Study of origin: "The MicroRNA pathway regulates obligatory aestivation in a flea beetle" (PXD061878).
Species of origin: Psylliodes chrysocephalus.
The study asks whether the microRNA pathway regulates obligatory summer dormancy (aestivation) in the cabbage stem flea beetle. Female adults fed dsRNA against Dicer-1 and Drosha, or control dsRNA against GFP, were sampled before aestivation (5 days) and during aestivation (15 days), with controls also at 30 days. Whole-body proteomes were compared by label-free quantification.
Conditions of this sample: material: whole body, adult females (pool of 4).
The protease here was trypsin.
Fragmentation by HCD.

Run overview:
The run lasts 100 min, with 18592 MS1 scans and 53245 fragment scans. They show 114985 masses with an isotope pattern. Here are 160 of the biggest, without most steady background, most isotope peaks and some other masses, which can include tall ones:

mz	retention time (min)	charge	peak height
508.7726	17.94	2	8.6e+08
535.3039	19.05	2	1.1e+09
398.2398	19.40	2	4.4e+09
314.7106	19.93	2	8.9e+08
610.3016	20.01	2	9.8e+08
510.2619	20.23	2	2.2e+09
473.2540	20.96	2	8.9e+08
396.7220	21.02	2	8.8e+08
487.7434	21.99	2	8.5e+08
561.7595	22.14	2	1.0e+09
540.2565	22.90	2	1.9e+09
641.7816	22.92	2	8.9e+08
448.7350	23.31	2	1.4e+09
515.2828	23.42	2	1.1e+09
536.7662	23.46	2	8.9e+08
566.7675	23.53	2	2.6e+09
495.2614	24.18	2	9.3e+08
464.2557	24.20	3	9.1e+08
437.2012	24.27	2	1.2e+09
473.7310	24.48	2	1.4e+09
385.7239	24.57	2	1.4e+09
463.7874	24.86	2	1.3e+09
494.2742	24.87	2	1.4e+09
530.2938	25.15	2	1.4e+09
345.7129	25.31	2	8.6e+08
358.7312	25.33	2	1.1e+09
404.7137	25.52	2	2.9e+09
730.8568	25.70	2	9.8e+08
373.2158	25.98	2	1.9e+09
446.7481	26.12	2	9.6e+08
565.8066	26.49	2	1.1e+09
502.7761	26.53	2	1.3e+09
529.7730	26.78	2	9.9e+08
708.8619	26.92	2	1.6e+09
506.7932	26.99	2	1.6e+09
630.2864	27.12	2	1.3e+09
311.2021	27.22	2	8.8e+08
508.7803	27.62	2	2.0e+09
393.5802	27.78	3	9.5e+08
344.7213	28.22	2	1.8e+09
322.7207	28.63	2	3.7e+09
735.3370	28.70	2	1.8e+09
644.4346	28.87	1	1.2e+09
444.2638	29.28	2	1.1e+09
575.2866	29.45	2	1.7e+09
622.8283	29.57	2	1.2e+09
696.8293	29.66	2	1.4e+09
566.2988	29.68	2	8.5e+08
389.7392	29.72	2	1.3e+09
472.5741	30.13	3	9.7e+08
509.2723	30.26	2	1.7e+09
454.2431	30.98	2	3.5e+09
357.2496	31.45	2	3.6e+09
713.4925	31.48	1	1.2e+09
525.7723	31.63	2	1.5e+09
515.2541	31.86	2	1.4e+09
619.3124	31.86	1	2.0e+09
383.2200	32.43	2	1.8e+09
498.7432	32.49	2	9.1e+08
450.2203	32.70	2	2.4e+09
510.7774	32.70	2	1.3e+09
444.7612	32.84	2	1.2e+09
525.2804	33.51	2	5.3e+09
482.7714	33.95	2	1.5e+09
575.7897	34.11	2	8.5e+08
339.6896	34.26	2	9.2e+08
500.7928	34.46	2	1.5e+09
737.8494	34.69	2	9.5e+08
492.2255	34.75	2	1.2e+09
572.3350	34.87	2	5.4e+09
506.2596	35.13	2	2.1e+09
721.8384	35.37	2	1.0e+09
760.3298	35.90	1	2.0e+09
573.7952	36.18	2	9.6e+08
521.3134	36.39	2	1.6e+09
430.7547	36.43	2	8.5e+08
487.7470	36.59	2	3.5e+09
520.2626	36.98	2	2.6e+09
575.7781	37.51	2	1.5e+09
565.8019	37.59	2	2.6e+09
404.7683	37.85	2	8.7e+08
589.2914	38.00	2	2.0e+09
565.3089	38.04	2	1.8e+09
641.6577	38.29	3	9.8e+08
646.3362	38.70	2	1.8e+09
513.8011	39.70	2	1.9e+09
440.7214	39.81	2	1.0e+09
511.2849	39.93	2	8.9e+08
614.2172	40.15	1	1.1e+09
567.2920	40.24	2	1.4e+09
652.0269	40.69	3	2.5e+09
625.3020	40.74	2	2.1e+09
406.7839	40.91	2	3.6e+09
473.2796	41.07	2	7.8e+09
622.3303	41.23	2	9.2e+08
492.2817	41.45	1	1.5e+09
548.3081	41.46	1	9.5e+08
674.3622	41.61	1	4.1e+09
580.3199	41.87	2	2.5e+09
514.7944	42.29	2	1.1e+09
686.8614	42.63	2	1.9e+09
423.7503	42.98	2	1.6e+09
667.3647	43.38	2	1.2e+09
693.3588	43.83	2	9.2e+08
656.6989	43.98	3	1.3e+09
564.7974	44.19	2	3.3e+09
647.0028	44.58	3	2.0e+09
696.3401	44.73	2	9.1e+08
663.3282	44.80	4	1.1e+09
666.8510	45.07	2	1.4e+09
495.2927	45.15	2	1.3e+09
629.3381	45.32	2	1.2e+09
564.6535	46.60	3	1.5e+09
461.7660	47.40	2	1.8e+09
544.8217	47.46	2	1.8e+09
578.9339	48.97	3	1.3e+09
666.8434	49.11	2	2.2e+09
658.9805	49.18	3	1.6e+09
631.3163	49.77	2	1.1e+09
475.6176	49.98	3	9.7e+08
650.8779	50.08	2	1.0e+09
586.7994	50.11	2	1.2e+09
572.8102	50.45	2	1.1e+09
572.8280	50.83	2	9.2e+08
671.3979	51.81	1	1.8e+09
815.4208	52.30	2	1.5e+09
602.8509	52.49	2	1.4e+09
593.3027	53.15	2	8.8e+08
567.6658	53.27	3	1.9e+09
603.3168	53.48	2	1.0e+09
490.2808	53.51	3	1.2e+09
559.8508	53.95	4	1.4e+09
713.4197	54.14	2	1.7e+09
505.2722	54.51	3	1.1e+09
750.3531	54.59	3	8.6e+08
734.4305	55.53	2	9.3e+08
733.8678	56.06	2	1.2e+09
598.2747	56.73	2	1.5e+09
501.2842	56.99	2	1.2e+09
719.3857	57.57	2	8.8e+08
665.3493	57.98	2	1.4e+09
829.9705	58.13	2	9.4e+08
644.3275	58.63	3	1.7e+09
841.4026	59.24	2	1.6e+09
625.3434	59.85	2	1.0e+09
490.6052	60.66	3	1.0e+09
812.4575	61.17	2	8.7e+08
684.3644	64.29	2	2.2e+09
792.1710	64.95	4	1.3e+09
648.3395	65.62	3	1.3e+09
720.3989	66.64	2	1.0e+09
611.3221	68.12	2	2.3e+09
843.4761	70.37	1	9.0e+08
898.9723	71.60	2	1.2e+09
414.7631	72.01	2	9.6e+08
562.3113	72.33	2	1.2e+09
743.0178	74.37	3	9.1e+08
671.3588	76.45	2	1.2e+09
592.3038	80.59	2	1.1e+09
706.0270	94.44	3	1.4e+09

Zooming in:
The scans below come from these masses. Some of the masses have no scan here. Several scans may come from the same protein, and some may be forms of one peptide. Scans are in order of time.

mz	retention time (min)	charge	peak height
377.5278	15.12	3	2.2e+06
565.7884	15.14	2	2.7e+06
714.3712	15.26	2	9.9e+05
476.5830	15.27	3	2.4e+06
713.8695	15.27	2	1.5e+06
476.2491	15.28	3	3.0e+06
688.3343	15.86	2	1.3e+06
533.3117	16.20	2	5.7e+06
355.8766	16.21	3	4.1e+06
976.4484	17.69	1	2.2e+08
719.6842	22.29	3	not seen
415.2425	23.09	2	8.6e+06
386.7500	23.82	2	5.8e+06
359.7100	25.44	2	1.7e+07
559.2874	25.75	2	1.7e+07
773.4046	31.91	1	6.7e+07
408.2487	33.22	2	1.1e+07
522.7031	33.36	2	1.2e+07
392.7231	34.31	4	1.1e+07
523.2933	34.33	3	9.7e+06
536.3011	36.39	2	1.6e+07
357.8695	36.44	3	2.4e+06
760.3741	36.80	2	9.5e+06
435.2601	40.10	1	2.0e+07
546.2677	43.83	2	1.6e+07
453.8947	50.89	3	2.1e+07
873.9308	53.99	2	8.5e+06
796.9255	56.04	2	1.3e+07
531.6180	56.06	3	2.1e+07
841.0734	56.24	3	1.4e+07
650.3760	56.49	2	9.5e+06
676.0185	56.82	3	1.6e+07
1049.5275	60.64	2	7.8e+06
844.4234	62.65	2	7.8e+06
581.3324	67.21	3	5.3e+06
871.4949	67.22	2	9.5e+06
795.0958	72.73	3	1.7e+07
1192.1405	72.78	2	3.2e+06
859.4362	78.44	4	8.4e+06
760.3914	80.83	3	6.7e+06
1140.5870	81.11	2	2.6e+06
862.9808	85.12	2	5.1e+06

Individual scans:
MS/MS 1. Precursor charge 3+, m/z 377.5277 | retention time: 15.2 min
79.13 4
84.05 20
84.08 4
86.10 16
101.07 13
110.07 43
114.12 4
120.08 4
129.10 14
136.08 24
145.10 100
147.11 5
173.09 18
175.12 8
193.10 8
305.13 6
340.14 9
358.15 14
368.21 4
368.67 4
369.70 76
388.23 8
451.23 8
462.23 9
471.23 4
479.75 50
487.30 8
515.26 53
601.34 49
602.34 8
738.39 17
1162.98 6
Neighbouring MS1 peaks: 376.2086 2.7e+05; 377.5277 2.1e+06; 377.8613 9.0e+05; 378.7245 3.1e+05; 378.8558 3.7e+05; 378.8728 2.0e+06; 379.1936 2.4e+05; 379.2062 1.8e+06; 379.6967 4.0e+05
Candidate sequences:
* TAGYHNVNVR, probability 0.99
Protein: Spectrin beta chain (PSYICH_LOCUS1264, A0A9P0CIG6)
Annotation: {"145.10": "a2", "369.70": "y6^2+", "515.26": "y9^2+", "479.75": "y8^2+", "601.34": "y5", "110.07": "immonium H", "136.08": "immonium Y", "173.09": "b2", "358.15": "internal-GYH", "487.30": "y4", "175.12": "y1", "451.23": "y7^2+", "388.23": "y3", "471.23": "y8-NH3^2+"}

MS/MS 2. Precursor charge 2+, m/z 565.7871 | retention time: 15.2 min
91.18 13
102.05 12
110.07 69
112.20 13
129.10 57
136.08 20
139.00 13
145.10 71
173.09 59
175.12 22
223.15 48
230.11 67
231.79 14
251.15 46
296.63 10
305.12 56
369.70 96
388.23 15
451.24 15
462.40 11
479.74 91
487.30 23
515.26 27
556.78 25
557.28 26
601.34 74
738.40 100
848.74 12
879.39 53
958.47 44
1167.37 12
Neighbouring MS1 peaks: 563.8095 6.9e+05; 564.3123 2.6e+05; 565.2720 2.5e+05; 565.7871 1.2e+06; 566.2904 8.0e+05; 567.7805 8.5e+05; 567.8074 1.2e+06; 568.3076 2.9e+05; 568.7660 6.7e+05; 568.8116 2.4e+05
The same neutral mass as scan 1, in a different charge state and at about the same time. Shared peaks include that scan's y1, y3, y4, y5, y6^2+, y7^2+, y8^2+ and y9^2+.
Candidate sequences:
* TAGYHNVNVR, probability 0.99
Protein: Spectrin beta chain (PSYICH_LOCUS1264, A0A9P0CIG6)
Annotation: {"738.40": "y6", "369.70": "y6^2+", "479.74": "y8^2+", "601.34": "y5", "145.10": "a2", "110.07": "immonium H", "230.11": "b3", "173.09": "b2", "958.47": "y8", "515.26": "y9^2+", "557.28": "precursor-NH3^2+", "556.78": "precursor-H2O^2+", "487.30": "y4", "175.12": "y1", "136.08": "immonium Y", "451.24": "y7^2+", "388.23": "y3"}

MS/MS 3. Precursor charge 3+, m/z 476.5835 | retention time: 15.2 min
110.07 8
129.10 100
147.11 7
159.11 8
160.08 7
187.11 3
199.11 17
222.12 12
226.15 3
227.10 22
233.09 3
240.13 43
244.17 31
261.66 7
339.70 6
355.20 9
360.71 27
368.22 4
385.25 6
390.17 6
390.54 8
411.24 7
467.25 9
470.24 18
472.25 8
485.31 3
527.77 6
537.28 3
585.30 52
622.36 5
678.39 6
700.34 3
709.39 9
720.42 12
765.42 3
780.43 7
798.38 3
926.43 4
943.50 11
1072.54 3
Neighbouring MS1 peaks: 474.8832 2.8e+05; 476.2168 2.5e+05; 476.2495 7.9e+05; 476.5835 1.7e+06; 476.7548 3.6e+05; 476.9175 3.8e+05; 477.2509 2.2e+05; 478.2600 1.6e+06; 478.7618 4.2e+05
Candidate sequences:
* EKPEYASHIQPK at M+1, probability 0.99
Protein: Spectrin beta chain (PSYICH_LOCUS1264, A0A9P0CIG6)
Annotation: {"129.10": "y1-H2O", "585.30": "y10^2+", "240.13": "b2-H2O", "244.17": "y2", "227.10": "internal-PE", "470.24": "precursor-H2O^3+", "199.11": "internal-PE-CO", "943.50": "y8", "709.39": "y6", "355.20": "b3", "390.54": "y10^3+", "110.07": "immonium H", "472.25": "y8^2+", "780.43": "y7", "147.11": "y1", "390.17": "internal-PEY", "527.77": "y9-H2O^2+", "622.36": "y5", "226.15": "y2-H2O", "1072.54": "y9", "485.31": "y4", "700.34": "b6-H2O"}

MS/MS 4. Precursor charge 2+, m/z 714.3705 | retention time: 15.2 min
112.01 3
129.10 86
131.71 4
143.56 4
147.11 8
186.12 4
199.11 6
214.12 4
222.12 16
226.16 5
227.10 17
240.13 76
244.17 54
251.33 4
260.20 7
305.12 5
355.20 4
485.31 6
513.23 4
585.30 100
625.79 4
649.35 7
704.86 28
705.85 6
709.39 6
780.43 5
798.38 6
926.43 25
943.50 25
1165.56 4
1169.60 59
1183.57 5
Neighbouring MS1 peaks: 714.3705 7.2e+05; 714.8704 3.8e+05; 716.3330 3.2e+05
Candidate sequences:
* EKPEYASHIQPK at M+1, probability 0.99
Protein: Spectrin beta chain (PSYICH_LOCUS1264, A0A9P0CIG6)
Annotation: {"585.30": "y10^2+", "129.10": "y1-H2O", "240.13": "b2-H2O", "1169.60": "y10", "244.17": "y2", "704.86": "precursor-H2O^2+", "943.50": "y8", "227.10": "internal-PE", "147.11": "y1", "649.35": "y11^2+", "485.31": "y4", "709.39": "y6", "199.11": "internal-PE-CO", "226.16": "y2-H2O", "780.43": "y7", "1183.57": "b10", "1165.56": "b10-H2O", "355.20": "b3"}

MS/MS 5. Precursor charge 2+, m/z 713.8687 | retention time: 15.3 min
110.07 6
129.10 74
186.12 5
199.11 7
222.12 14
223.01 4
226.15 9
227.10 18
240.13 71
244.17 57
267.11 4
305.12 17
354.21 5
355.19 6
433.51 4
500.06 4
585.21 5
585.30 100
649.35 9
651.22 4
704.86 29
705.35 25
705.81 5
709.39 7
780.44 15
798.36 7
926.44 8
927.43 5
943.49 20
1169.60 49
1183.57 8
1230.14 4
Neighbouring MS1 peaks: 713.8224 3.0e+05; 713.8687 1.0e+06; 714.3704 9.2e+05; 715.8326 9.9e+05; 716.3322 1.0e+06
Candidate sequences:
* EKPEYASHIQPK, probability 0.99
Protein: Spectrin beta chain (PSYICH_LOCUS1264, A0A9P0CIG6)
Annotation: {"585.30": "y10^2+", "129.10": "y1-H2O", "240.13": "b2-H2O", "244.17": "y2", "1169.60": "y10", "704.86": "precursor-H2O^2+", "705.35": "precursor-NH3^2+", "943.49": "y8", "227.10": "internal-PE", "780.44": "y7", "649.35": "y11^2+", "226.15": "y2-H2O", "1183.57": "b10", "199.11": "internal-PE-CO", "709.39": "y6", "355.19": "b3", "110.07": "immonium H", "354.21": "y3-H2O"}

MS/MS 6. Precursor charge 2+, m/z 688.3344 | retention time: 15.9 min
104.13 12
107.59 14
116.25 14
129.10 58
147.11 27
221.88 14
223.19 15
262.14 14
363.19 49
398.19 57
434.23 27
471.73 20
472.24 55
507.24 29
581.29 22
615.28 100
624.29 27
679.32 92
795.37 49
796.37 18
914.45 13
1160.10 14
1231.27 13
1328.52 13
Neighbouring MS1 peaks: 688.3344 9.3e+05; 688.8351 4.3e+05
Candidate sequences:
* RLSDEGHFATDK, probability 0.95
Protein: Spectrin beta chain (PSYICH_LOCUS1264, A0A9P0CIG6)
Annotation: {"615.28": "b11^2+", "679.32": "precursor-H2O^2+", "129.10": "y1-H2O", "398.19": "b7^2+", "472.24": "b4", "795.37": "b7", "363.19": "y3", "507.24": "b9^2+", "434.23": "y4", "147.11": "y1", "581.29": "y5", "471.73": "b8^2+", "262.14": "y2"}

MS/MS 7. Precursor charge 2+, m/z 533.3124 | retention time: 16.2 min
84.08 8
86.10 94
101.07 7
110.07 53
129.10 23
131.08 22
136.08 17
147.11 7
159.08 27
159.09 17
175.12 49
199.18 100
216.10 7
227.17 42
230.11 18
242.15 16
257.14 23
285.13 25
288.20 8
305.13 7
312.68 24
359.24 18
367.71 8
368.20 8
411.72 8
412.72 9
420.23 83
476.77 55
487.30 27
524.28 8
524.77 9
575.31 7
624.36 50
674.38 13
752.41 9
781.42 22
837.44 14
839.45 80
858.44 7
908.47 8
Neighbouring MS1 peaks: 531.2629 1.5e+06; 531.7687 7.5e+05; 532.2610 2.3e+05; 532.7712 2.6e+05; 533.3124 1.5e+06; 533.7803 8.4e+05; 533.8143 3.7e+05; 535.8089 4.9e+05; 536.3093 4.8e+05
Candidate sequences:
* LLSQHQAIR, probability 0.99
Protein: Spectrin beta chain (PSYICH_LOCUS1264, A0A9P0CIG6)
Annotation: {"199.18": "a2", "86.10": "immonium L/I", "420.23": "y7^2+", "839.45": "y7", "476.77": "y8^2+", "110.07": "immonium H", "624.36": "y5", "175.12": "y1", "227.17": "b2", "487.30": "y4", "312.68": "y5^2+", "359.24": "y3", "752.41": "y6", "368.20": "y6-NH3^2+", "288.20": "y2", "411.72": "y7-NH3^2+", "101.07": "immonium Q", "216.10": "internal-SQ"}

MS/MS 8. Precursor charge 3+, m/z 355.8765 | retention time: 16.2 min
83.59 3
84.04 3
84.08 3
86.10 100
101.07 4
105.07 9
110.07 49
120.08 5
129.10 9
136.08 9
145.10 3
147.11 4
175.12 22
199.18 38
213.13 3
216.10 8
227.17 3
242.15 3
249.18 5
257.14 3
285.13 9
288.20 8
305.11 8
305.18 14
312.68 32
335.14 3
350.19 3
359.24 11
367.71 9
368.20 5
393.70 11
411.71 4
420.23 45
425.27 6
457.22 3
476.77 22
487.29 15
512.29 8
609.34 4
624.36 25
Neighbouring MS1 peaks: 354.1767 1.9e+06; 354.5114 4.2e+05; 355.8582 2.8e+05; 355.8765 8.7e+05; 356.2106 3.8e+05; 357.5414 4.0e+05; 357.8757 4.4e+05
The same neutral mass as scan 7, in a different charge state and at about the same time. Recurring here: that scan's y1, y2, y3, y4, y5, y5^2+, y7^2+ and y8^2+.
Candidate sequences:
* LLSQHQAIR, probability 0.99
Protein: Spectrin beta chain (PSYICH_LOCUS1264, A0A9P0CIG6)
Annotation: {"86.10": "immonium L/I", "110.07": "immonium H", "420.23": "y7^2+", "199.18": "a2", "312.68": "y5^2+", "624.36": "y5", "476.77": "y8^2+", "175.12": "y1", "487.29": "y4", "359.24": "y3", "288.20": "y2", "216.10": "internal-SQ", "368.20": "y6-NH3^2+", "411.71": "y7-NH3^2+", "101.07": "immonium Q", "84.04": "immonium Q-NH3", "227.17": "b2"}

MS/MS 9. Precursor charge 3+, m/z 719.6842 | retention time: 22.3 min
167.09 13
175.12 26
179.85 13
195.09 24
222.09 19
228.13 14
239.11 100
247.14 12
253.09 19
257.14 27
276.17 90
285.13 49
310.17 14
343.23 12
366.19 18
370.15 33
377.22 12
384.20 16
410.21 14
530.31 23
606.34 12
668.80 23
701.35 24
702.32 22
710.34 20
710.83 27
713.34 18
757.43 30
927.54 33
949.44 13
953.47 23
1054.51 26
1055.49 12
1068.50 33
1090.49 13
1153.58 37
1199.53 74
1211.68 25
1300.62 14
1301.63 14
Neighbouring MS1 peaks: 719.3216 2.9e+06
Candidate sequences:
* KEELNSAHGVQTFHIEC[Carbamidomethyl]R at M+2, probability 0.30
Protein: Spectrin beta chain (PSYICH_LOCUS1264, A0A9P0CIG6), if the peptide is right
Annotation: {"370.15": "b3-NH3", "175.12": "y1", "701.35": "b6", "713.34": "precursor-NH3^3+", "949.44": "y16^2+"}

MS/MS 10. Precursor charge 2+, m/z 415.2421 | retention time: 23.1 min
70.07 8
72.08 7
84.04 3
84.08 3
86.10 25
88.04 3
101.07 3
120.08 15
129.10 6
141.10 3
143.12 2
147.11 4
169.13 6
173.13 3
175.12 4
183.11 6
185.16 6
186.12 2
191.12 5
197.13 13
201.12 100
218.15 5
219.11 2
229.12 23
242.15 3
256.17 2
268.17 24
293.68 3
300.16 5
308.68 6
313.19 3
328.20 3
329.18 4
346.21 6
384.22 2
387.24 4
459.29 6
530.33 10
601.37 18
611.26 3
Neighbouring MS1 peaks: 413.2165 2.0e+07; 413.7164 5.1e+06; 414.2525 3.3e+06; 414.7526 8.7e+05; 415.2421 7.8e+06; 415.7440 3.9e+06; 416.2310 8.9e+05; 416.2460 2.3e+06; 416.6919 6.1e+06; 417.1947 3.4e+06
Candidate sequences:
* DLAAIQAK, probability 0.99
Protein: Spectrin beta chain (PSYICH_LOCUS1264, A0A9P0CIG6)
Annotation: {"201.12": "a2", "86.10": "immonium L/I", "229.12": "b2", "601.37": "y6", "530.33": "y5", "129.10": "y1-H2O", "459.29": "y4", "346.21": "y3", "300.16": "b3", "218.15": "y2", "147.11": "y1", "329.18": "y3-NH3", "313.19": "internal-AIQ", "84.08": "immonium K-NH3", "101.07": "immonium Q", "242.15": "internal-IQ", "328.20": "y3-H2O", "84.04": "immonium Q-NH3", "88.04": "a1", "384.22": "internal-AAIQ", "256.17": "internal-LAA"}

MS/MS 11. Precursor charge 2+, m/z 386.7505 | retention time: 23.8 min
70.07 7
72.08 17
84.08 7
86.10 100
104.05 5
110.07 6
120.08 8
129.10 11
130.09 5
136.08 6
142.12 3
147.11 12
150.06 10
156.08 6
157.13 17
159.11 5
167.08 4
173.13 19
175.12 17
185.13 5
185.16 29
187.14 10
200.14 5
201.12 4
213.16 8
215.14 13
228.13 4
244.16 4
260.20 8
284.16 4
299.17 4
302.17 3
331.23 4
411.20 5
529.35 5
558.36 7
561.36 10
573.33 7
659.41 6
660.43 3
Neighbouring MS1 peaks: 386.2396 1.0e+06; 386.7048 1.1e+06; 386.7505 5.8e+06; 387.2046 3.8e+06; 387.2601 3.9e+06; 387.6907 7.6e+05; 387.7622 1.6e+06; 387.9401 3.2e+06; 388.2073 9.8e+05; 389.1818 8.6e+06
Candidate sequences:
* LTNIALK, probability 0.95
Protein: Uncharacterized protein (PSYICH_LOCUS8954, A0A9P0CUD5)
Annotation: {"86.10": "immonium L/I", "157.13": "internal-IA-CO", "215.14": "b2", "147.11": "y1", "129.10": "y1-H2O", "187.14": "a2", "260.20": "y2", "84.08": "immonium K-NH3", "558.36": "y5", "659.41": "y6", "130.09": "y1-NH3", "185.13": "internal-IA", "200.14": "internal-NI-CO", "331.23": "y3", "299.17": "internal-NIA", "228.13": "internal-NI"}

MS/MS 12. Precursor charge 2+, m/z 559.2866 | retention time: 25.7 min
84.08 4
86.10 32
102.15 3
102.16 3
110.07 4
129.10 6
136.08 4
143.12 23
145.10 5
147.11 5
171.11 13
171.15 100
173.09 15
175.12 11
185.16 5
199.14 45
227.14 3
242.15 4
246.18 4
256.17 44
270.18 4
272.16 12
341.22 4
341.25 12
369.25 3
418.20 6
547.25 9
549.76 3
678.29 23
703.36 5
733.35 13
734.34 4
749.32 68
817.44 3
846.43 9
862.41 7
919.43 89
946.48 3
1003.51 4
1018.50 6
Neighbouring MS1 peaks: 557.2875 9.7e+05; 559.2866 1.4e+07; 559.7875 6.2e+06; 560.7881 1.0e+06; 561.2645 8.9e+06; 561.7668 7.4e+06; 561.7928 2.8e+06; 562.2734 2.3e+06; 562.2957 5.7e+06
Candidate sequences:
* VVGIAMENER, probability 0.99
Protein: Spectrin beta chain (PSYICH_LOCUS1264, A0A9P0CIG6)
Annotation: {"171.15": "a2", "919.43": "y8", "749.32": "y6", "199.14": "b2", "256.17": "b3", "86.10": "immonium L/I", "678.29": "y5", "143.12": "internal-GI-CO", "171.11": "internal-GI", "341.25": "a4", "175.12": "y1", "547.25": "y4", "862.41": "y7", "418.20": "y3", "1018.50": "y9", "242.15": "internal-GIA", "270.18": "internal-VGI", "341.22": "internal-VGIA", "369.25": "b4"}

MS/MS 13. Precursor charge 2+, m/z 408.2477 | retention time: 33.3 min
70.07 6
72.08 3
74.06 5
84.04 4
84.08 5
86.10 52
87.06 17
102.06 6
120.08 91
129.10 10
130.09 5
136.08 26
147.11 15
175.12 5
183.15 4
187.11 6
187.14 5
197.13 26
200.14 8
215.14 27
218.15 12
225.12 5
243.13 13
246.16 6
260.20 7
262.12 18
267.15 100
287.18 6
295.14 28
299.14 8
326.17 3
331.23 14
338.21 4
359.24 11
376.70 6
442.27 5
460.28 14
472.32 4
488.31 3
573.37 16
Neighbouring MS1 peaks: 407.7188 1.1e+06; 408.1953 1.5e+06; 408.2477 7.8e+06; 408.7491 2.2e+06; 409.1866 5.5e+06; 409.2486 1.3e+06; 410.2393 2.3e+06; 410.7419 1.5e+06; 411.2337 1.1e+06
Candidate sequences:
* ELLELAK, probability 0.95
Protein: Spectrin beta chain (PSYICH_LOCUS1264, A0A9P0CIG6)
Annotation: {"86.10": "immonium L/I", "215.14": "a2", "573.37": "y5", "147.11": "y1", "331.23": "y3", "460.28": "y4", "243.13": "b2", "218.15": "y2", "129.10": "y1-H2O", "200.14": "y2-H2O", "102.06": "a1", "287.18": "y5^2+", "442.27": "y4-H2O", "84.08": "immonium K-NH3", "130.09": "y1-NH3", "225.12": "b2-H2O", "338.21": "b3-H2O", "84.04": "immonium E-H2O"}

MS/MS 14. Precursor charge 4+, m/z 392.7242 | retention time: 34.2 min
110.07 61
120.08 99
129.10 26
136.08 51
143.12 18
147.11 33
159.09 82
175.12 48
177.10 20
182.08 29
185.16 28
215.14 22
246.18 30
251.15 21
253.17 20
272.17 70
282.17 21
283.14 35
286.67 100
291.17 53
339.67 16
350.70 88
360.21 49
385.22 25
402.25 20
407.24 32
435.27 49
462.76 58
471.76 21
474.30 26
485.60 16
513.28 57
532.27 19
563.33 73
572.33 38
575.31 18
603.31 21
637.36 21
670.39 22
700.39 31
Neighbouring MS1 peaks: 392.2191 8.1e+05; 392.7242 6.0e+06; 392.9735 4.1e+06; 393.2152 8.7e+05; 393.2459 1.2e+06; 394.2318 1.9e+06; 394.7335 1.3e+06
Candidate sequences:
* LRDQLELHQFLR, probability 0.99
Protein: Spectrin beta chain (PSYICH_LOCUS1264, A0A9P0CIG6)
Annotation: {"120.08": "immonium F", "350.70": "y5^2+", "563.33": "y4", "110.07": "immonium H", "462.76": "y7-H2O^2+", "513.28": "b4", "435.27": "y3", "175.12": "y1", "407.24": "y6^2+", "700.39": "y5", "385.22": "b3", "251.15": "internal-LH", "282.17": "y4^2+", "471.76": "y7^2+", "253.17": "b2-NH3", "485.60": "y11^3+"}

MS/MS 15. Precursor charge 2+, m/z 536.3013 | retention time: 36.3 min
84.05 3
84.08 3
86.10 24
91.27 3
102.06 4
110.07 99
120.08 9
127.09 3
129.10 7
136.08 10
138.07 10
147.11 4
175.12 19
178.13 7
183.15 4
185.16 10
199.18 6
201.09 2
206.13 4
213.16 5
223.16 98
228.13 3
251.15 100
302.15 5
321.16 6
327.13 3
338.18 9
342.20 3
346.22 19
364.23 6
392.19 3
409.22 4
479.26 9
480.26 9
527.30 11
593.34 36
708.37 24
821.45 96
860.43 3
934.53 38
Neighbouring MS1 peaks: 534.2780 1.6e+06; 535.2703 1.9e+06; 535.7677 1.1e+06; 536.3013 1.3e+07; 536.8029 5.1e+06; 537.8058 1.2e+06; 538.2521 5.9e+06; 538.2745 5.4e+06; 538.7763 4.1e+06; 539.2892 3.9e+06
Candidate sequences:
* HLLDLAAYR, probability 0.99
Protein: Spectrin beta chain (PSYICH_LOCUS1264, A0A9P0CIG6)
Annotation: {"251.15": "b2", "110.07": "immonium H", "223.16": "a2", "821.45": "y7", "934.53": "y8", "593.34": "y5", "86.10": "immonium L/I", "708.37": "y6", "175.12": "y1", "346.22": "b3-H2O", "527.30": "precursor-H2O^2+", "136.08": "immonium Y", "480.26": "y4", "479.26": "b4", "338.18": "y2", "321.16": "y2-NH3", "364.23": "b3", "409.22": "y3", "392.19": "y3-NH3", "342.20": "internal-LLD"}

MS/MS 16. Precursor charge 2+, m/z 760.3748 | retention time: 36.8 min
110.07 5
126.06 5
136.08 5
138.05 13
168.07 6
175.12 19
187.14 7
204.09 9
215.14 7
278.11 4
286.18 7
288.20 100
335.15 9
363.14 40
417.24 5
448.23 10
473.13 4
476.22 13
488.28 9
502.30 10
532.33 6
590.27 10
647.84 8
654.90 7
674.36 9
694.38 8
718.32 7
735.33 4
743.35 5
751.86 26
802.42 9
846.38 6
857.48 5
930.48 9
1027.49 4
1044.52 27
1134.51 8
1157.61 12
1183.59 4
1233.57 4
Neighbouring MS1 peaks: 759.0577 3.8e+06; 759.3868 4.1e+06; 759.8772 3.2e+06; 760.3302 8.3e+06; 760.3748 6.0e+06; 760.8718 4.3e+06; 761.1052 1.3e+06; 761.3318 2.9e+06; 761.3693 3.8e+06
Candidate sequences:
* [Gln->pyro-Glu]-QNHLNQQWAELR, probability 0.99
Protein: Spectrin beta chain (PSYICH_LOCUS1264, A0A9P0CIG6)
Annotation: {"288.20": "y2", "363.14": "b3", "1044.52": "y8", "751.86": "precursor-NH3^2+", "175.12": "y1", "476.22": "b4", "1157.61": "y9", "448.23": "a4", "590.27": "b5", "674.36": "y5", "335.15": "a3", "488.28": "y4", "802.42": "y6", "930.48": "y7", "647.84": "y10^2+", "718.32": "b6", "846.38": "b7", "110.07": "immonium H", "417.24": "y3", "1027.49": "y8-NH3"}

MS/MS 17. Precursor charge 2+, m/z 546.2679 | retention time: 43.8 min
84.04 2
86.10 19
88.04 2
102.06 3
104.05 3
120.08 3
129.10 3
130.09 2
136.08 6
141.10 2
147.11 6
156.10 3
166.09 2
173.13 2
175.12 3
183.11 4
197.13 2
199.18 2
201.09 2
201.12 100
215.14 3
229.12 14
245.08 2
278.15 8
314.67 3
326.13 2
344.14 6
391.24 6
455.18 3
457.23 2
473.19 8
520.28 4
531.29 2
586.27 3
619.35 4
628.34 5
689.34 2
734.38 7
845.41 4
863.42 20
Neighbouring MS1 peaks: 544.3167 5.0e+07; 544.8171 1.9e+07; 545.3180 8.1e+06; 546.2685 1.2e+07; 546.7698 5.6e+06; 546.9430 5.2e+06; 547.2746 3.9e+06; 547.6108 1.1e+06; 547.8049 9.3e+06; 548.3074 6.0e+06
Candidate sequences:
* DIEDVEIMK, probability 0.99
Protein: Spectrin beta chain (PSYICH_LOCUS1264, A0A9P0CIG6)
Annotation: {"201.12": "a2", "863.42": "y7", "86.10": "immonium L/I", "229.12": "b2", "473.19": "b4", "278.15": "y2", "734.38": "y6", "391.24": "y3", "147.11": "y1", "344.14": "internal-EDV", "619.35": "y5", "520.28": "y4", "845.41": "y7-H2O", "455.18": "b4-H2O", "104.05": "immonium M", "102.06": "immonium E", "129.10": "y1-H2O", "457.23": "internal-IEDV", "326.13": "internal-EDV-H2O", "84.04": "immonium E-H2O", "130.09": "y1-NH3", "245.08": "internal-ED", "88.04": "a1"}

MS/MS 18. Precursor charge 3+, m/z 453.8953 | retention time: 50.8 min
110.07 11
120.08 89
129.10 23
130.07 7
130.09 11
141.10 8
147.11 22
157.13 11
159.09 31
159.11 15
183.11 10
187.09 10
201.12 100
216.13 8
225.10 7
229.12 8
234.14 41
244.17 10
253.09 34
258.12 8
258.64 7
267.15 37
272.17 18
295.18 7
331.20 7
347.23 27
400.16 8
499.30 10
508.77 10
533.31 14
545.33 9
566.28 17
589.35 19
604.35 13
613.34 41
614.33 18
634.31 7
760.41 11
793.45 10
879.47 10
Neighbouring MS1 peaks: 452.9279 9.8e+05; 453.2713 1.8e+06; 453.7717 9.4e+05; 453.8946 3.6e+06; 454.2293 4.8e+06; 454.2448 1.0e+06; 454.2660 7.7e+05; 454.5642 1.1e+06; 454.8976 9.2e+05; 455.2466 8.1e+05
Candidate sequences:
* DLDHFQAWLSK, probability 0.99
Protein: Spectrin beta chain (PSYICH_LOCUS1264, A0A9P0CIG6)
Annotation: {"201.12": "a2", "120.08": "immonium F", "234.14": "y2", "253.09": "internal-DH", "159.09": "immonium W", "347.23": "y3", "129.10": "y1-H2O", "147.11": "y1", "566.28": "y9^2+", "533.31": "y4", "604.35": "y5", "130.09": "y1-NH3", "110.07": "immonium H", "879.47": "y7", "508.77": "y8^2+", "229.12": "b2", "400.16": "internal-DHF", "258.12": "internal-AW", "216.13": "y2-H2O", "225.10": "internal-DH-CO", "258.64": "y4-NH3^2+"}

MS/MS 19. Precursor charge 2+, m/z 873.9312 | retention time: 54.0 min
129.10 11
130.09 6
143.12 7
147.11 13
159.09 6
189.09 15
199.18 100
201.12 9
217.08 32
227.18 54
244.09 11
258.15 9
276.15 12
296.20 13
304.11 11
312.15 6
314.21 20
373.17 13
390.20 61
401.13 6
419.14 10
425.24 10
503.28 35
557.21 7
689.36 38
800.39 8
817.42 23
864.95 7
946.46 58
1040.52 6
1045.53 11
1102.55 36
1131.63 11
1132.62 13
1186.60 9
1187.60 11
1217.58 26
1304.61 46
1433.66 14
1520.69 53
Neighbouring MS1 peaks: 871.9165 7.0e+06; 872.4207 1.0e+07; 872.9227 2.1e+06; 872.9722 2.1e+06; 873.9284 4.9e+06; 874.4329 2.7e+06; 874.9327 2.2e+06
Candidate sequences:
* LLSESDGVEQWINEK, probability 0.99
Protein: Spectrin beta chain (PSYICH_LOCUS1264, A0A9P0CIG6)
Annotation: {"199.18": "a2", "390.20": "y3", "946.46": "y7", "227.18": "b2", "1520.69": "y13", "1304.61": "y11", "689.36": "y5", "1102.55": "y9", "503.28": "y4", "217.08": "internal-SE", "1217.58": "y10", "817.42": "y6", "314.21": "b3", "189.09": "internal-SE-CO", "1433.66": "y12", "147.11": "y1", "296.20": "b3-H2O", "373.17": "y3-NH3", "276.15": "y2", "129.10": "y1-H2O", "1045.53": "y8", "244.09": "internal-NE", "304.11": "internal-SES", "419.14": "internal-SESD", "425.24": "b4-H2O", "258.15": "y2-H2O", "201.12": "internal-LS", "800.39": "y6-NH3", "159.09": "immonium W", "130.09": "y1-NH3"}

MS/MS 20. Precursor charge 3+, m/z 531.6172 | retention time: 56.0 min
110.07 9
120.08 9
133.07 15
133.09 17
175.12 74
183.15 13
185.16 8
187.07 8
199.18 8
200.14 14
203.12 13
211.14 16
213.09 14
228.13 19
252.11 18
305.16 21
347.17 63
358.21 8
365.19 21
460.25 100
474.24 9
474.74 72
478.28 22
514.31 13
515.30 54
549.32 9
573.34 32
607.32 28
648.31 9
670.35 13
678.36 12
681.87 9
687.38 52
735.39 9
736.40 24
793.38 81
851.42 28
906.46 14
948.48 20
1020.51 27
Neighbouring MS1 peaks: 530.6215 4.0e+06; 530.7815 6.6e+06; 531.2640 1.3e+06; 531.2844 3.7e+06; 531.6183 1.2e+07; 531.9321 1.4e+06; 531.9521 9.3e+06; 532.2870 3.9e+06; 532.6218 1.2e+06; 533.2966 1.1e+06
Candidate sequences:
* HNLLEADINILGDR, probability 0.99
Protein: Spectrin beta chain (PSYICH_LOCUS1264, A0A9P0CIG6)
Annotation: {"460.25": "y4", "793.38": "b7", "175.12": "y1", "347.17": "y3", "687.38": "y6", "573.34": "y5", "607.32": "b5", "1020.51": "b9", "478.28": "b4", "365.19": "b3", "228.13": "internal-NL", "252.11": "b2", "906.46": "b8", "200.14": "internal-NL-CO", "670.35": "y6-NH3", "678.36": "b6", "110.07": "immonium H", "187.07": "internal-AD"}

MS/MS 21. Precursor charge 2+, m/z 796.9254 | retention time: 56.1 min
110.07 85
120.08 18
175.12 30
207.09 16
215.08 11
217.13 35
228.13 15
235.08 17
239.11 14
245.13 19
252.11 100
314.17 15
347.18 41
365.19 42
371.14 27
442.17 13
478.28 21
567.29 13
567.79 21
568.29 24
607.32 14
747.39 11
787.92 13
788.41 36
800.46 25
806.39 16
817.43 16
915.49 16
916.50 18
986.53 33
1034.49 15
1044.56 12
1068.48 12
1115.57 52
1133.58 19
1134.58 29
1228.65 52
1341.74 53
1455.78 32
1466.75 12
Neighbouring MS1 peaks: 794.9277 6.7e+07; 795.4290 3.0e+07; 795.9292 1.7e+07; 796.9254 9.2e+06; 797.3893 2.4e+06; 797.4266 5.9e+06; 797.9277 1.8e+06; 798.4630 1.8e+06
The same neutral mass as scan 20, in a different charge state and at about the same time. Recurring here: that scan's b2, b3, b4, b5 and y1.
Candidate sequences:
* HNLLEADINILGDR, probability 0.99
Protein: Spectrin beta chain (PSYICH_LOCUS1264, A0A9P0CIG6)
Annotation: {"252.11": "b2", "110.07": "immonium H", "1341.74": "y12", "1115.57": "y10", "1228.65": "y11", "365.19": "b3", "347.18": "b3-H2O", "788.41": "precursor-NH3^2+", "986.53": "y9", "1455.78": "y13", "175.12": "y1", "800.46": "y7", "478.28": "b4", "916.50": "y8 isotope", "235.08": "b2-NH3", "915.49": "y8", "314.17": "internal-LEA", "228.13": "internal-NL", "607.32": "b5", "787.92": "precursor-H2O^2+"}

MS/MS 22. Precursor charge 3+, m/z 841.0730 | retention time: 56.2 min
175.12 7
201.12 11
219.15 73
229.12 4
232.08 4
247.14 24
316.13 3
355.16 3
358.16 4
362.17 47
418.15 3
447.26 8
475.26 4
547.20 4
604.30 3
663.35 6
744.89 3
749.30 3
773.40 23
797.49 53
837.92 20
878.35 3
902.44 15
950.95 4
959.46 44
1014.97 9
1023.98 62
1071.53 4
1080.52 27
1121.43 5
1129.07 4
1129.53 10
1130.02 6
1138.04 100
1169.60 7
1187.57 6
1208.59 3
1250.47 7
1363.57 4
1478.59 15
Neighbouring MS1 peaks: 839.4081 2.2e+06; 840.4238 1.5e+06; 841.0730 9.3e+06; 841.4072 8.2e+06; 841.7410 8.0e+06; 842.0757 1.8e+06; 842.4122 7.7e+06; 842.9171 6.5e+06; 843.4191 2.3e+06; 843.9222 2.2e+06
Candidate sequences:
* FVDIENEEGYRPC[Carbamidomethyl]DPALVLER, probability 0.99
Protein: Spectrin beta chain (PSYICH_LOCUS1264, A0A9P0CIG6)
Annotation: {"1138.04": "y19^2+", "219.15": "a2", "1023.98": "y17^2+", "797.49": "y7", "362.17": "b3", "959.46": "y16^2+", "1080.52": "y18^2+", "247.14": "b2", "773.40": "y13^2+", "837.92": "y14^2+", "902.44": "y15^2+", "201.12": "internal-DI-CO", "1129.53": "y19-NH3^2+", "1014.97": "y17-H2O^2+", "447.26": "a4", "1169.60": "y10", "175.12": "y1", "663.35": "y11^2+", "1187.57": "y20^2+", "1071.53": "y18-H2O^2+", "229.12": "internal-DI", "475.26": "b4", "358.16": "internal-DIE", "950.95": "y16-NH3^2+", "604.30": "b5", "744.89": "y12^2+"}

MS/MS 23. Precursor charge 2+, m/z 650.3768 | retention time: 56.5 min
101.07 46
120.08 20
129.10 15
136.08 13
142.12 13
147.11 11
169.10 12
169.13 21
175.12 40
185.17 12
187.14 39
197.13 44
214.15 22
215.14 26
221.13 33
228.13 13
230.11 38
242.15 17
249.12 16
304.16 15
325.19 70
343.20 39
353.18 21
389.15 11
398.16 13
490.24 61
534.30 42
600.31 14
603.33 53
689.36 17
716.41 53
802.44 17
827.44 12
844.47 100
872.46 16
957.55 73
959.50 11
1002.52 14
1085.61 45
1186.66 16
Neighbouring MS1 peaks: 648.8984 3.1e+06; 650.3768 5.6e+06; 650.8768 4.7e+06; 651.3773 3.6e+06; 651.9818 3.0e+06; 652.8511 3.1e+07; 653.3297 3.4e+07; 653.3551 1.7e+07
Candidate sequences:
* ITQIQLIWER, probability 0.99
Protein: Spectrin beta chain (PSYICH_LOCUS1264, A0A9P0CIG6)
Annotation: {"844.47": "y6", "957.55": "y7", "325.19": "b3-H2O", "490.24": "y3", "716.41": "y5", "603.33": "y4", "101.07": "immonium Q", "1085.61": "y8", "197.13": "b2-H2O", "534.30": "y8-H2O^2+", "175.12": "y1", "343.20": "b3", "187.14": "a2", "230.11": "internal-TQ", "215.14": "b2", "214.15": "internal-QI-CO", "242.15": "internal-QI", "1186.66": "y9", "304.16": "y2", "827.44": "y6-NH3"}

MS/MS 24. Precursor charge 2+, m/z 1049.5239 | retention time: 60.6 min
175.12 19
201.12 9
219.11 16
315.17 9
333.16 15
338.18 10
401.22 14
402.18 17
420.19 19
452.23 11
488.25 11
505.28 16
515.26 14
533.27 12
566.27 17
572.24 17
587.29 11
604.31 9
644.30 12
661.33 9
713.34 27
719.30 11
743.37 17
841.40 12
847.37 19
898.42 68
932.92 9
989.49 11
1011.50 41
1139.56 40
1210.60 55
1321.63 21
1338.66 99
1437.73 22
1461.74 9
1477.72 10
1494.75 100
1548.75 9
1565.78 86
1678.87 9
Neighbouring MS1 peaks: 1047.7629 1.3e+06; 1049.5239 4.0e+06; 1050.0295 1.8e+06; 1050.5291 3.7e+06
Candidate sequences:
* FANSLAGVQAQLGQFNNYR, probability 0.99
Protein: Spectrin beta chain (PSYICH_LOCUS1264, A0A9P0CIG6)
Annotation: {"1494.75": "y13", "1338.66": "y11", "1565.78": "y14", "898.42": "y7", "1210.60": "y10", "1011.50": "y8", "1139.56": "y9", "713.34": "y5", "1437.73": "y12", "1321.63": "y11-NH3", "420.19": "b4", "175.12": "y1", "566.27": "y4", "402.18": "b4-H2O", "743.37": "b8-NH3", "505.28": "a5", "219.11": "b2", "333.16": "b3", "515.26": "b5-H2O", "841.40": "y6", "644.30": "b7-NH3", "533.27": "b5", "587.29": "b6-NH3", "452.23": "y3", "338.18": "y2", "1477.72": "y13-NH3", "201.12": "internal-SL", "1678.87": "y15", "604.31": "b6", "661.33": "b7", "1548.75": "y14-NH3", "315.17": "internal-NSL"}

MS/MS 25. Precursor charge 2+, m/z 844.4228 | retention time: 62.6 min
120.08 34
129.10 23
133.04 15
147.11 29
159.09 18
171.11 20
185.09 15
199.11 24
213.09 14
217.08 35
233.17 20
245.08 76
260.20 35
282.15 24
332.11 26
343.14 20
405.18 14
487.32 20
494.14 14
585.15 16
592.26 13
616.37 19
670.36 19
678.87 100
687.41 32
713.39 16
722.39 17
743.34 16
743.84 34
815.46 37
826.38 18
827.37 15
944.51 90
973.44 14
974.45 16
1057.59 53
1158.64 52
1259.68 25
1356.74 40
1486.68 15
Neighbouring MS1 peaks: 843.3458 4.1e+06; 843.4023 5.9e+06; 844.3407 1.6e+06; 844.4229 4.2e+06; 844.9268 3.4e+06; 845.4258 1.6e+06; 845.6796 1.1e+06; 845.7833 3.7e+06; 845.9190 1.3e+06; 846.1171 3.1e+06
Candidate sequences:
* DESPTTLEQAENLLK, probability 0.99
Protein: Spectrin beta chain (PSYICH_LOCUS1264, A0A9P0CIG6)
Annotation: {"678.87": "y12^2+", "944.51": "y8", "245.08": "b2", "1057.59": "y9", "1158.64": "y10", "1356.74": "y12", "815.46": "y7", "217.08": "a2", "260.20": "y2", "687.41": "y6", "147.11": "y1", "332.11": "b3", "1259.68": "y11", "199.11": "internal-PT", "129.10": "y1-H2O", "487.32": "y4", "171.11": "internal-PT-CO", "670.36": "y12-NH3^2+", "616.37": "y5", "722.39": "y13^2+", "713.39": "y13-H2O^2+", "185.09": "internal-SP"}

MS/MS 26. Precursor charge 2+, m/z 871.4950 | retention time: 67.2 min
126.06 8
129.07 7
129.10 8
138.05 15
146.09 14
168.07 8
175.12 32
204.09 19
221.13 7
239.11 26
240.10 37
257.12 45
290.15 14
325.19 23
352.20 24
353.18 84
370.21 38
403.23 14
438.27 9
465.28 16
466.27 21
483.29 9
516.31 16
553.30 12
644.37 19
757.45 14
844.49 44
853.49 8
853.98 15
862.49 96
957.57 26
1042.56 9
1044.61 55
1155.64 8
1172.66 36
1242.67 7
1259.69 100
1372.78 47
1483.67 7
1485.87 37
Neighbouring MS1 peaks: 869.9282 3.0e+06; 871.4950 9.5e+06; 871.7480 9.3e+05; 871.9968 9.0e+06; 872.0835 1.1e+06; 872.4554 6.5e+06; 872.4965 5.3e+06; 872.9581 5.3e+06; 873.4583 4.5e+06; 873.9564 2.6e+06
Candidate sequences:
* QQLLSQSLSLQLLDR, probability 0.99
Protein: Spectrin beta chain (PSYICH_LOCUS1264, A0A9P0CIG6)
Annotation: {"1259.69": "y11", "862.49": "precursor-H2O^2+", "353.18": "b3-NH3", "1044.61": "y9", "1372.78": "y12", "257.12": "b2", "844.49": "y7", "370.21": "b3", "240.10": "b2-NH3", "1485.87": "y13", "1172.66": "y10", "175.12": "y1", "239.11": "b2-H2O", "957.57": "y8", "352.20": "b3-H2O", "466.27": "b4-NH3", "644.37": "y5", "465.28": "b4-H2O", "516.31": "y4", "290.15": "y2", "757.45": "y6", "403.23": "y3", "553.30": "b5-NH3", "483.29": "b4", "1155.64": "y10-NH3", "1242.67": "y11-NH3"}

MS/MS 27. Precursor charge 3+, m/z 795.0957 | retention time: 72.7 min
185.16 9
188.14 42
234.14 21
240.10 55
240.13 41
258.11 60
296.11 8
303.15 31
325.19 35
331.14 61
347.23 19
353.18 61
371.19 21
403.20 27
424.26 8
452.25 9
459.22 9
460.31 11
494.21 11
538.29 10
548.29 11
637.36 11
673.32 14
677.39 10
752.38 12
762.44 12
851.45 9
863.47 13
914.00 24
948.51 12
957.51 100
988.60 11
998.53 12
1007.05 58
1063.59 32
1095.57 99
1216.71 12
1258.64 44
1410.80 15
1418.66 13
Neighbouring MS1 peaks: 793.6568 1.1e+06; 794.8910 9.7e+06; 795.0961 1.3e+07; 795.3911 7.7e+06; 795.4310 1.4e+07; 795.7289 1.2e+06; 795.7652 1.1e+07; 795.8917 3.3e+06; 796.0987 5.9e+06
Candidate sequences:
* EQIVSTSDIGHDLTTVNLLLSK, probability 0.99
Protein: Spectrin beta chain (PSYICH_LOCUS1264, A0A9P0CIG6)
Annotation: {"957.51": "y18^2+", "353.18": "b3-H2O", "258.11": "b2", "1007.05": "y19^2+", "240.10": "b2-H2O", "1063.59": "y20^2+", "914.00": "y17^2+", "371.19": "b3", "234.14": "y2", "347.23": "y3", "1410.80": "y13", "863.47": "y16^2+", "1216.71": "y11", "998.53": "y19-NH3^2+", "762.44": "y14^2+", "948.51": "y18-H2O^2+", "460.31": "y4", "988.60": "y9", "677.39": "y12^2+", "452.25": "b4-H2O"}

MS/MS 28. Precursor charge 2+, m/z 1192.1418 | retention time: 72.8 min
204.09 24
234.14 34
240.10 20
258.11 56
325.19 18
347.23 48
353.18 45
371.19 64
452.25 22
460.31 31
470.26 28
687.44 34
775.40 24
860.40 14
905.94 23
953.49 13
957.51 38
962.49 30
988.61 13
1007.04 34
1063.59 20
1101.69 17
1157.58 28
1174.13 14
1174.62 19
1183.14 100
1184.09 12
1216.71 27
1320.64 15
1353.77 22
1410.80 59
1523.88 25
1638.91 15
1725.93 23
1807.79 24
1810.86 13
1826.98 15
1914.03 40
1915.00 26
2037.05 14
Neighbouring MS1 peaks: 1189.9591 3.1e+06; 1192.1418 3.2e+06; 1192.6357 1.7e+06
The same neutral mass as scan 27, in a different charge state and at about the same time. The peaks in common include that scan's y3, y4, y9, y11, y13, y18^2+, y19^2+ and y20^2+.
Candidate sequences:
* EQIVSTSDIGHDLTTVNLLLSK, probability 0.99
Protein: Spectrin beta chain (PSYICH_LOCUS1264, A0A9P0CIG6)
Annotation: {"1183.14": "precursor-H2O^2+", "371.19": "b3", "1410.80": "y13", "258.11": "b2", "347.23": "y3", "353.18": "b3-H2O", "1914.03": "y18", "957.51": "y18^2+", "687.44": "y6", "1007.04": "y19^2+", "234.14": "y2", "460.31": "y4", "962.49": "b18^2+", "470.26": "b4", "1216.71": "y11", "1523.88": "y14", "905.94": "b17^2+", "1725.93": "y16", "452.25": "b4-H2O", "1353.77": "y12", "240.10": "b2-H2O", "1063.59": "y20^2+", "1101.69": "y10", "1826.98": "y17", "1638.91": "y15", "2037.05": "b19", "860.40": "b8", "988.61": "y9", "953.49": "b18-H2O^2+", "1810.86": "b17"}

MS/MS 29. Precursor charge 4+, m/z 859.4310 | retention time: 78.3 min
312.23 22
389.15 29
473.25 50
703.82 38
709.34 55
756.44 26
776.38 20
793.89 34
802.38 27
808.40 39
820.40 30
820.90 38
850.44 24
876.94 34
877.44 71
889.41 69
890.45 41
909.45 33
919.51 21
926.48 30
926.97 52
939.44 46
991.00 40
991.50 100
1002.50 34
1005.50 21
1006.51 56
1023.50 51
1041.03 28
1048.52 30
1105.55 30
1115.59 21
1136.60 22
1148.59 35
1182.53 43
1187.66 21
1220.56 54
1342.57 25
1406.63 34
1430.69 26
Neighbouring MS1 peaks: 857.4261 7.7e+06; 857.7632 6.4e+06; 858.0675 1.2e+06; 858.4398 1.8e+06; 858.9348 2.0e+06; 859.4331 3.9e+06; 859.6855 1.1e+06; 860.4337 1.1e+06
Candidate sequences:
* ILENELAAHESQLESALGVGEELISGGHFGAEK, probability 0.60
Protein: Spectrin beta chain (PSYICH_LOCUS1264, A0A9P0CIG6), if the peptide is right
Annotation: {"877.44": "y18-NH3^2+", "889.41": "y9", "1002.50": "y10", "793.89": "y16^2+", "876.94": "y18-H2O^2+", "1105.55": "y22-H2O^2+", "802.38": "y8", "1430.69": "y14", "850.44": "y17^2+", "1115.59": "y11"}

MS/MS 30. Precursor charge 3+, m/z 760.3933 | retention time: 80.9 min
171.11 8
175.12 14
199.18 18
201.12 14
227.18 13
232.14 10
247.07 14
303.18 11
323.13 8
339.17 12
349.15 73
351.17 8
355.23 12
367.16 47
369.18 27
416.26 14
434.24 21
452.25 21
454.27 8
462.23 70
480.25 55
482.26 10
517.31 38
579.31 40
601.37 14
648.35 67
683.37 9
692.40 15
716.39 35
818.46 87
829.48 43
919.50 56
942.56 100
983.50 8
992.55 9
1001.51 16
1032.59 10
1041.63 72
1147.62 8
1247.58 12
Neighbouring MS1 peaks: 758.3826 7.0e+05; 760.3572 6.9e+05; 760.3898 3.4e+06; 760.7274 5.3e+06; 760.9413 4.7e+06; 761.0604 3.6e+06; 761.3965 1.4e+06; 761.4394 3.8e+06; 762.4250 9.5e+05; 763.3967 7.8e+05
Candidate sequences:
* ILQTTDSLEMDLTGIMTLQR, probability 0.99
Protein: Spectrin beta chain (PSYICH_LOCUS1264, A0A9P0CIG6)
Annotation: {"818.46": "y7", "648.35": "y5", "919.50": "y8", "517.31": "y4", "199.18": "a2", "1001.51": "b9", "175.12": "y1", "416.26": "y3", "227.18": "b2", "355.23": "b3", "1247.58": "b11", "303.18": "y2", "1032.59": "y9", "1147.62": "y10", "983.50": "b9-H2O"}

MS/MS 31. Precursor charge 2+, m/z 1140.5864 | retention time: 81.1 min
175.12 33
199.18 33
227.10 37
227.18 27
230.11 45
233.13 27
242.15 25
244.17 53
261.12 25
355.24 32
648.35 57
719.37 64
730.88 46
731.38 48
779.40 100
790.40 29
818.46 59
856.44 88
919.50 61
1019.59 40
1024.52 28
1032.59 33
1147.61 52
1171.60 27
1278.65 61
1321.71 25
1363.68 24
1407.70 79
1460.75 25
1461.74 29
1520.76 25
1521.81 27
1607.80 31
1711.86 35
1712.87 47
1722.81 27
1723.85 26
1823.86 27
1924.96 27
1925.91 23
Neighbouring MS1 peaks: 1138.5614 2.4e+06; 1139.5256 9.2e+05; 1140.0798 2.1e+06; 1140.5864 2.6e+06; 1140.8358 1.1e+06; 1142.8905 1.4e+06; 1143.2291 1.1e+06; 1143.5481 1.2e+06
Candidate sequences:
* ILQTTDSLEMDLTGIMTLQR at M+1, probability 0.99
Protein: Spectrin beta chain (PSYICH_LOCUS1264, A0A9P0CIG6)
Annotation: {"1407.70": "y12", "919.50": "y8", "1278.65": "y11", "818.46": "y7", "648.35": "y5", "1147.61": "y10", "230.11": "internal-QT", "1032.59": "y9", "199.18": "a2", "175.12": "y1", "355.24": "b3", "1607.80": "y14", "1461.74": "b13", "1924.96": "y17", "227.18": "b2", "1722.81": "y15", "1823.86": "y16", "1520.76": "y13", "242.15": "internal-LQ"}

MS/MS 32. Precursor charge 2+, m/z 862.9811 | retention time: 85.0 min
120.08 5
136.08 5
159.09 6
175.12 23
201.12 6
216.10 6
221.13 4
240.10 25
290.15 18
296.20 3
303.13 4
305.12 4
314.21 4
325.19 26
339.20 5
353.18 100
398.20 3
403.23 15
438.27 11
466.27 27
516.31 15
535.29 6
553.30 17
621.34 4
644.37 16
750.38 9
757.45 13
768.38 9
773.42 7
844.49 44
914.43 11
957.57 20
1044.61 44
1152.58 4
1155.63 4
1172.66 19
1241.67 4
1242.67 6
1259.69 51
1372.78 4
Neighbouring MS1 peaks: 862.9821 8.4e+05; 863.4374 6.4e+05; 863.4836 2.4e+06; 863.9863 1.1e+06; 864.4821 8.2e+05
Against scan 26, this peptide measures about 17.03 Da lighter. Shared peaks include scan 26's y5, y6, y7, y8, y9, y10, y11 and y12. Moved by the same mass: that scan's b2 to 240.10, b3 to 353.18, b4 to 466.27.
Candidate sequences:
* [Gln->pyro-Glu]-QQLLSQSLSLQLLDR, probability 0.99
Protein: Spectrin beta chain (PSYICH_LOCUS1264, A0A9P0CIG6)
Annotation: {"353.18": "b3", "1259.69": "y11", "1044.61": "y9", "844.49": "y7", "466.27": "b4", "325.19": "a3", "240.10": "b2", "175.12": "y1", "957.57": "y8", "1172.66": "y10", "290.15": "y2", "553.30": "b5", "644.37": "y5", "516.31": "y4", "403.23": "y3", "757.45": "y6", "438.27": "a4", "768.38": "b7", "750.38": "b7-H2O", "1242.67": "y11-NH3", "216.10": "internal-SQ", "535.29": "b5-H2O", "201.12": "internal-LS", "1155.63": "y10-NH3", "1372.78": "y12", "1241.67": "y11-H2O", "314.21": "internal-LLS", "303.13": "internal-SQS", "296.20": "internal-LLS-H2O"}

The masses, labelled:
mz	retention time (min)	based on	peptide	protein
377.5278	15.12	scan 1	TAGYHNVNVR	Spectrin beta chain (A0A9P0CIG6)
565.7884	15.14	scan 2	TAGYHNVNVR	Spectrin beta chain (A0A9P0CIG6)
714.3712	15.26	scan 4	EKPEYASHIQPK at M+1	Spectrin beta chain (A0A9P0CIG6)
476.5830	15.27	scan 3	EKPEYASHIQPK at M+1	Spectrin beta chain (A0A9P0CIG6)
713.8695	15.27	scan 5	EKPEYASHIQPK	Spectrin beta chain (A0A9P0CIG6)
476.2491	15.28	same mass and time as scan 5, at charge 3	EKPEYASHIQPK	Spectrin beta chain (A0A9P0CIG6)
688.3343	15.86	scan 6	RLSDEGHFATDK	Spectrin beta chain (A0A9P0CIG6)
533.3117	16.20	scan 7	LLSQHQAIR	Spectrin beta chain (A0A9P0CIG6)
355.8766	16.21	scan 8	LLSQHQAIR	Spectrin beta chain (A0A9P0CIG6)
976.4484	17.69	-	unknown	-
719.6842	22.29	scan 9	KEELNSAHGVQTFHIEC[Carbamidomethyl]R at M+2 (only a guess)	Spectrin beta chain (A0A9P0CIG6), if the peptide is right
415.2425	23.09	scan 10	DLAAIQAK	Spectrin beta chain (A0A9P0CIG6)
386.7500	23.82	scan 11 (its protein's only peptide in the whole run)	LTNIALK	Uncharacterized protein (A0A9P0CUD5) (rests on one peptide)
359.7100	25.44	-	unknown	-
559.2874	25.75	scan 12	VVGIAMENER	Spectrin beta chain (A0A9P0CIG6)
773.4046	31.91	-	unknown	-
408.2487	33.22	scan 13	ELLELAK	Spectrin beta chain (A0A9P0CIG6)
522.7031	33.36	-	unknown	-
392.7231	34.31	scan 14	LRDQLELHQFLR	Spectrin beta chain (A0A9P0CIG6)
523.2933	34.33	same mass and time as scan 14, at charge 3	LRDQLELHQFLR	Spectrin beta chain (A0A9P0CIG6)
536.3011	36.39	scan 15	HLLDLAAYR	Spectrin beta chain (A0A9P0CIG6)
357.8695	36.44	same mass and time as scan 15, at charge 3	HLLDLAAYR	Spectrin beta chain (A0A9P0CIG6)
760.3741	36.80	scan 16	[Gln->pyro-Glu]-QNHLNQQWAELR	Spectrin beta chain (A0A9P0CIG6)
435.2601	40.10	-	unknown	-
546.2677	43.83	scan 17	DIEDVEIMK	Spectrin beta chain (A0A9P0CIG6)
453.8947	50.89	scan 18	DLDHFQAWLSK	Spectrin beta chain (A0A9P0CIG6)
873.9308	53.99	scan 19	LLSESDGVEQWINEK	Spectrin beta chain (A0A9P0CIG6)
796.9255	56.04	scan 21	HNLLEADINILGDR	Spectrin beta chain (A0A9P0CIG6)
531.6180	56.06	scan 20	HNLLEADINILGDR	Spectrin beta chain (A0A9P0CIG6)
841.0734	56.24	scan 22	FVDIENEEGYRPC[Carbamidomethyl]DPALVLER	Spectrin beta chain (A0A9P0CIG6)
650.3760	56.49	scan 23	ITQIQLIWER	Spectrin beta chain (A0A9P0CIG6)
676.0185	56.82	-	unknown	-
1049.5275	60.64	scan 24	FANSLAGVQAQLGQFNNYR	Spectrin beta chain (A0A9P0CIG6)
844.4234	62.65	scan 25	DESPTTLEQAENLLK	Spectrin beta chain (A0A9P0CIG6)
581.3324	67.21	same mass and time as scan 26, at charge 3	QQLLSQSLSLQLLDR	Spectrin beta chain (A0A9P0CIG6)
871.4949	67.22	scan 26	QQLLSQSLSLQLLDR	Spectrin beta chain (A0A9P0CIG6)
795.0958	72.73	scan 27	EQIVSTSDIGHDLTTVNLLLSK	Spectrin beta chain (A0A9P0CIG6)
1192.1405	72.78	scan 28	EQIVSTSDIGHDLTTVNLLLSK	Spectrin beta chain (A0A9P0CIG6)
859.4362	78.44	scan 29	ILENELAAHESQLESALGVGEELISGGHFGAEK (uncertain)	Spectrin beta chain (A0A9P0CIG6), if the peptide is right
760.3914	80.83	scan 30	ILQTTDSLEMDLTGIMTLQR	Spectrin beta chain (A0A9P0CIG6)
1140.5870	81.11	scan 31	ILQTTDSLEMDLTGIMTLQR at M+1	Spectrin beta chain (A0A9P0CIG6)
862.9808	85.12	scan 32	[Gln->pyro-Glu]-QQLLSQSLSLQLLDR	Spectrin beta chain (A0A9P0CIG6)

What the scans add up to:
- Scans 1, 2, 3, 4, 5, 6, 7, 8, 10, 12, 13, 14, 15, 16, 17, 18, 19, 20, 21, 22, 23, 24, 25, 26, 27, 28, 30, 31 and 32: 21 peptides of Spectrin beta chain (PSYICH_LOCUS1264, A0A9P0CIG6). These scans cover residues 181-190, 287-296, 324-342, 564-577, 588-608, 654-675, 724-732, 829-835, 850-864, 876-884, 926-937, 973-992, 1000-1007, 1033-1042, 1066-1076, 1096-1104, 1161-1175, 1194-1208, 1233-1244, 1270-1281 and 1342-1353 of its 2371 residues. Scans 9 and 29 may belong here too.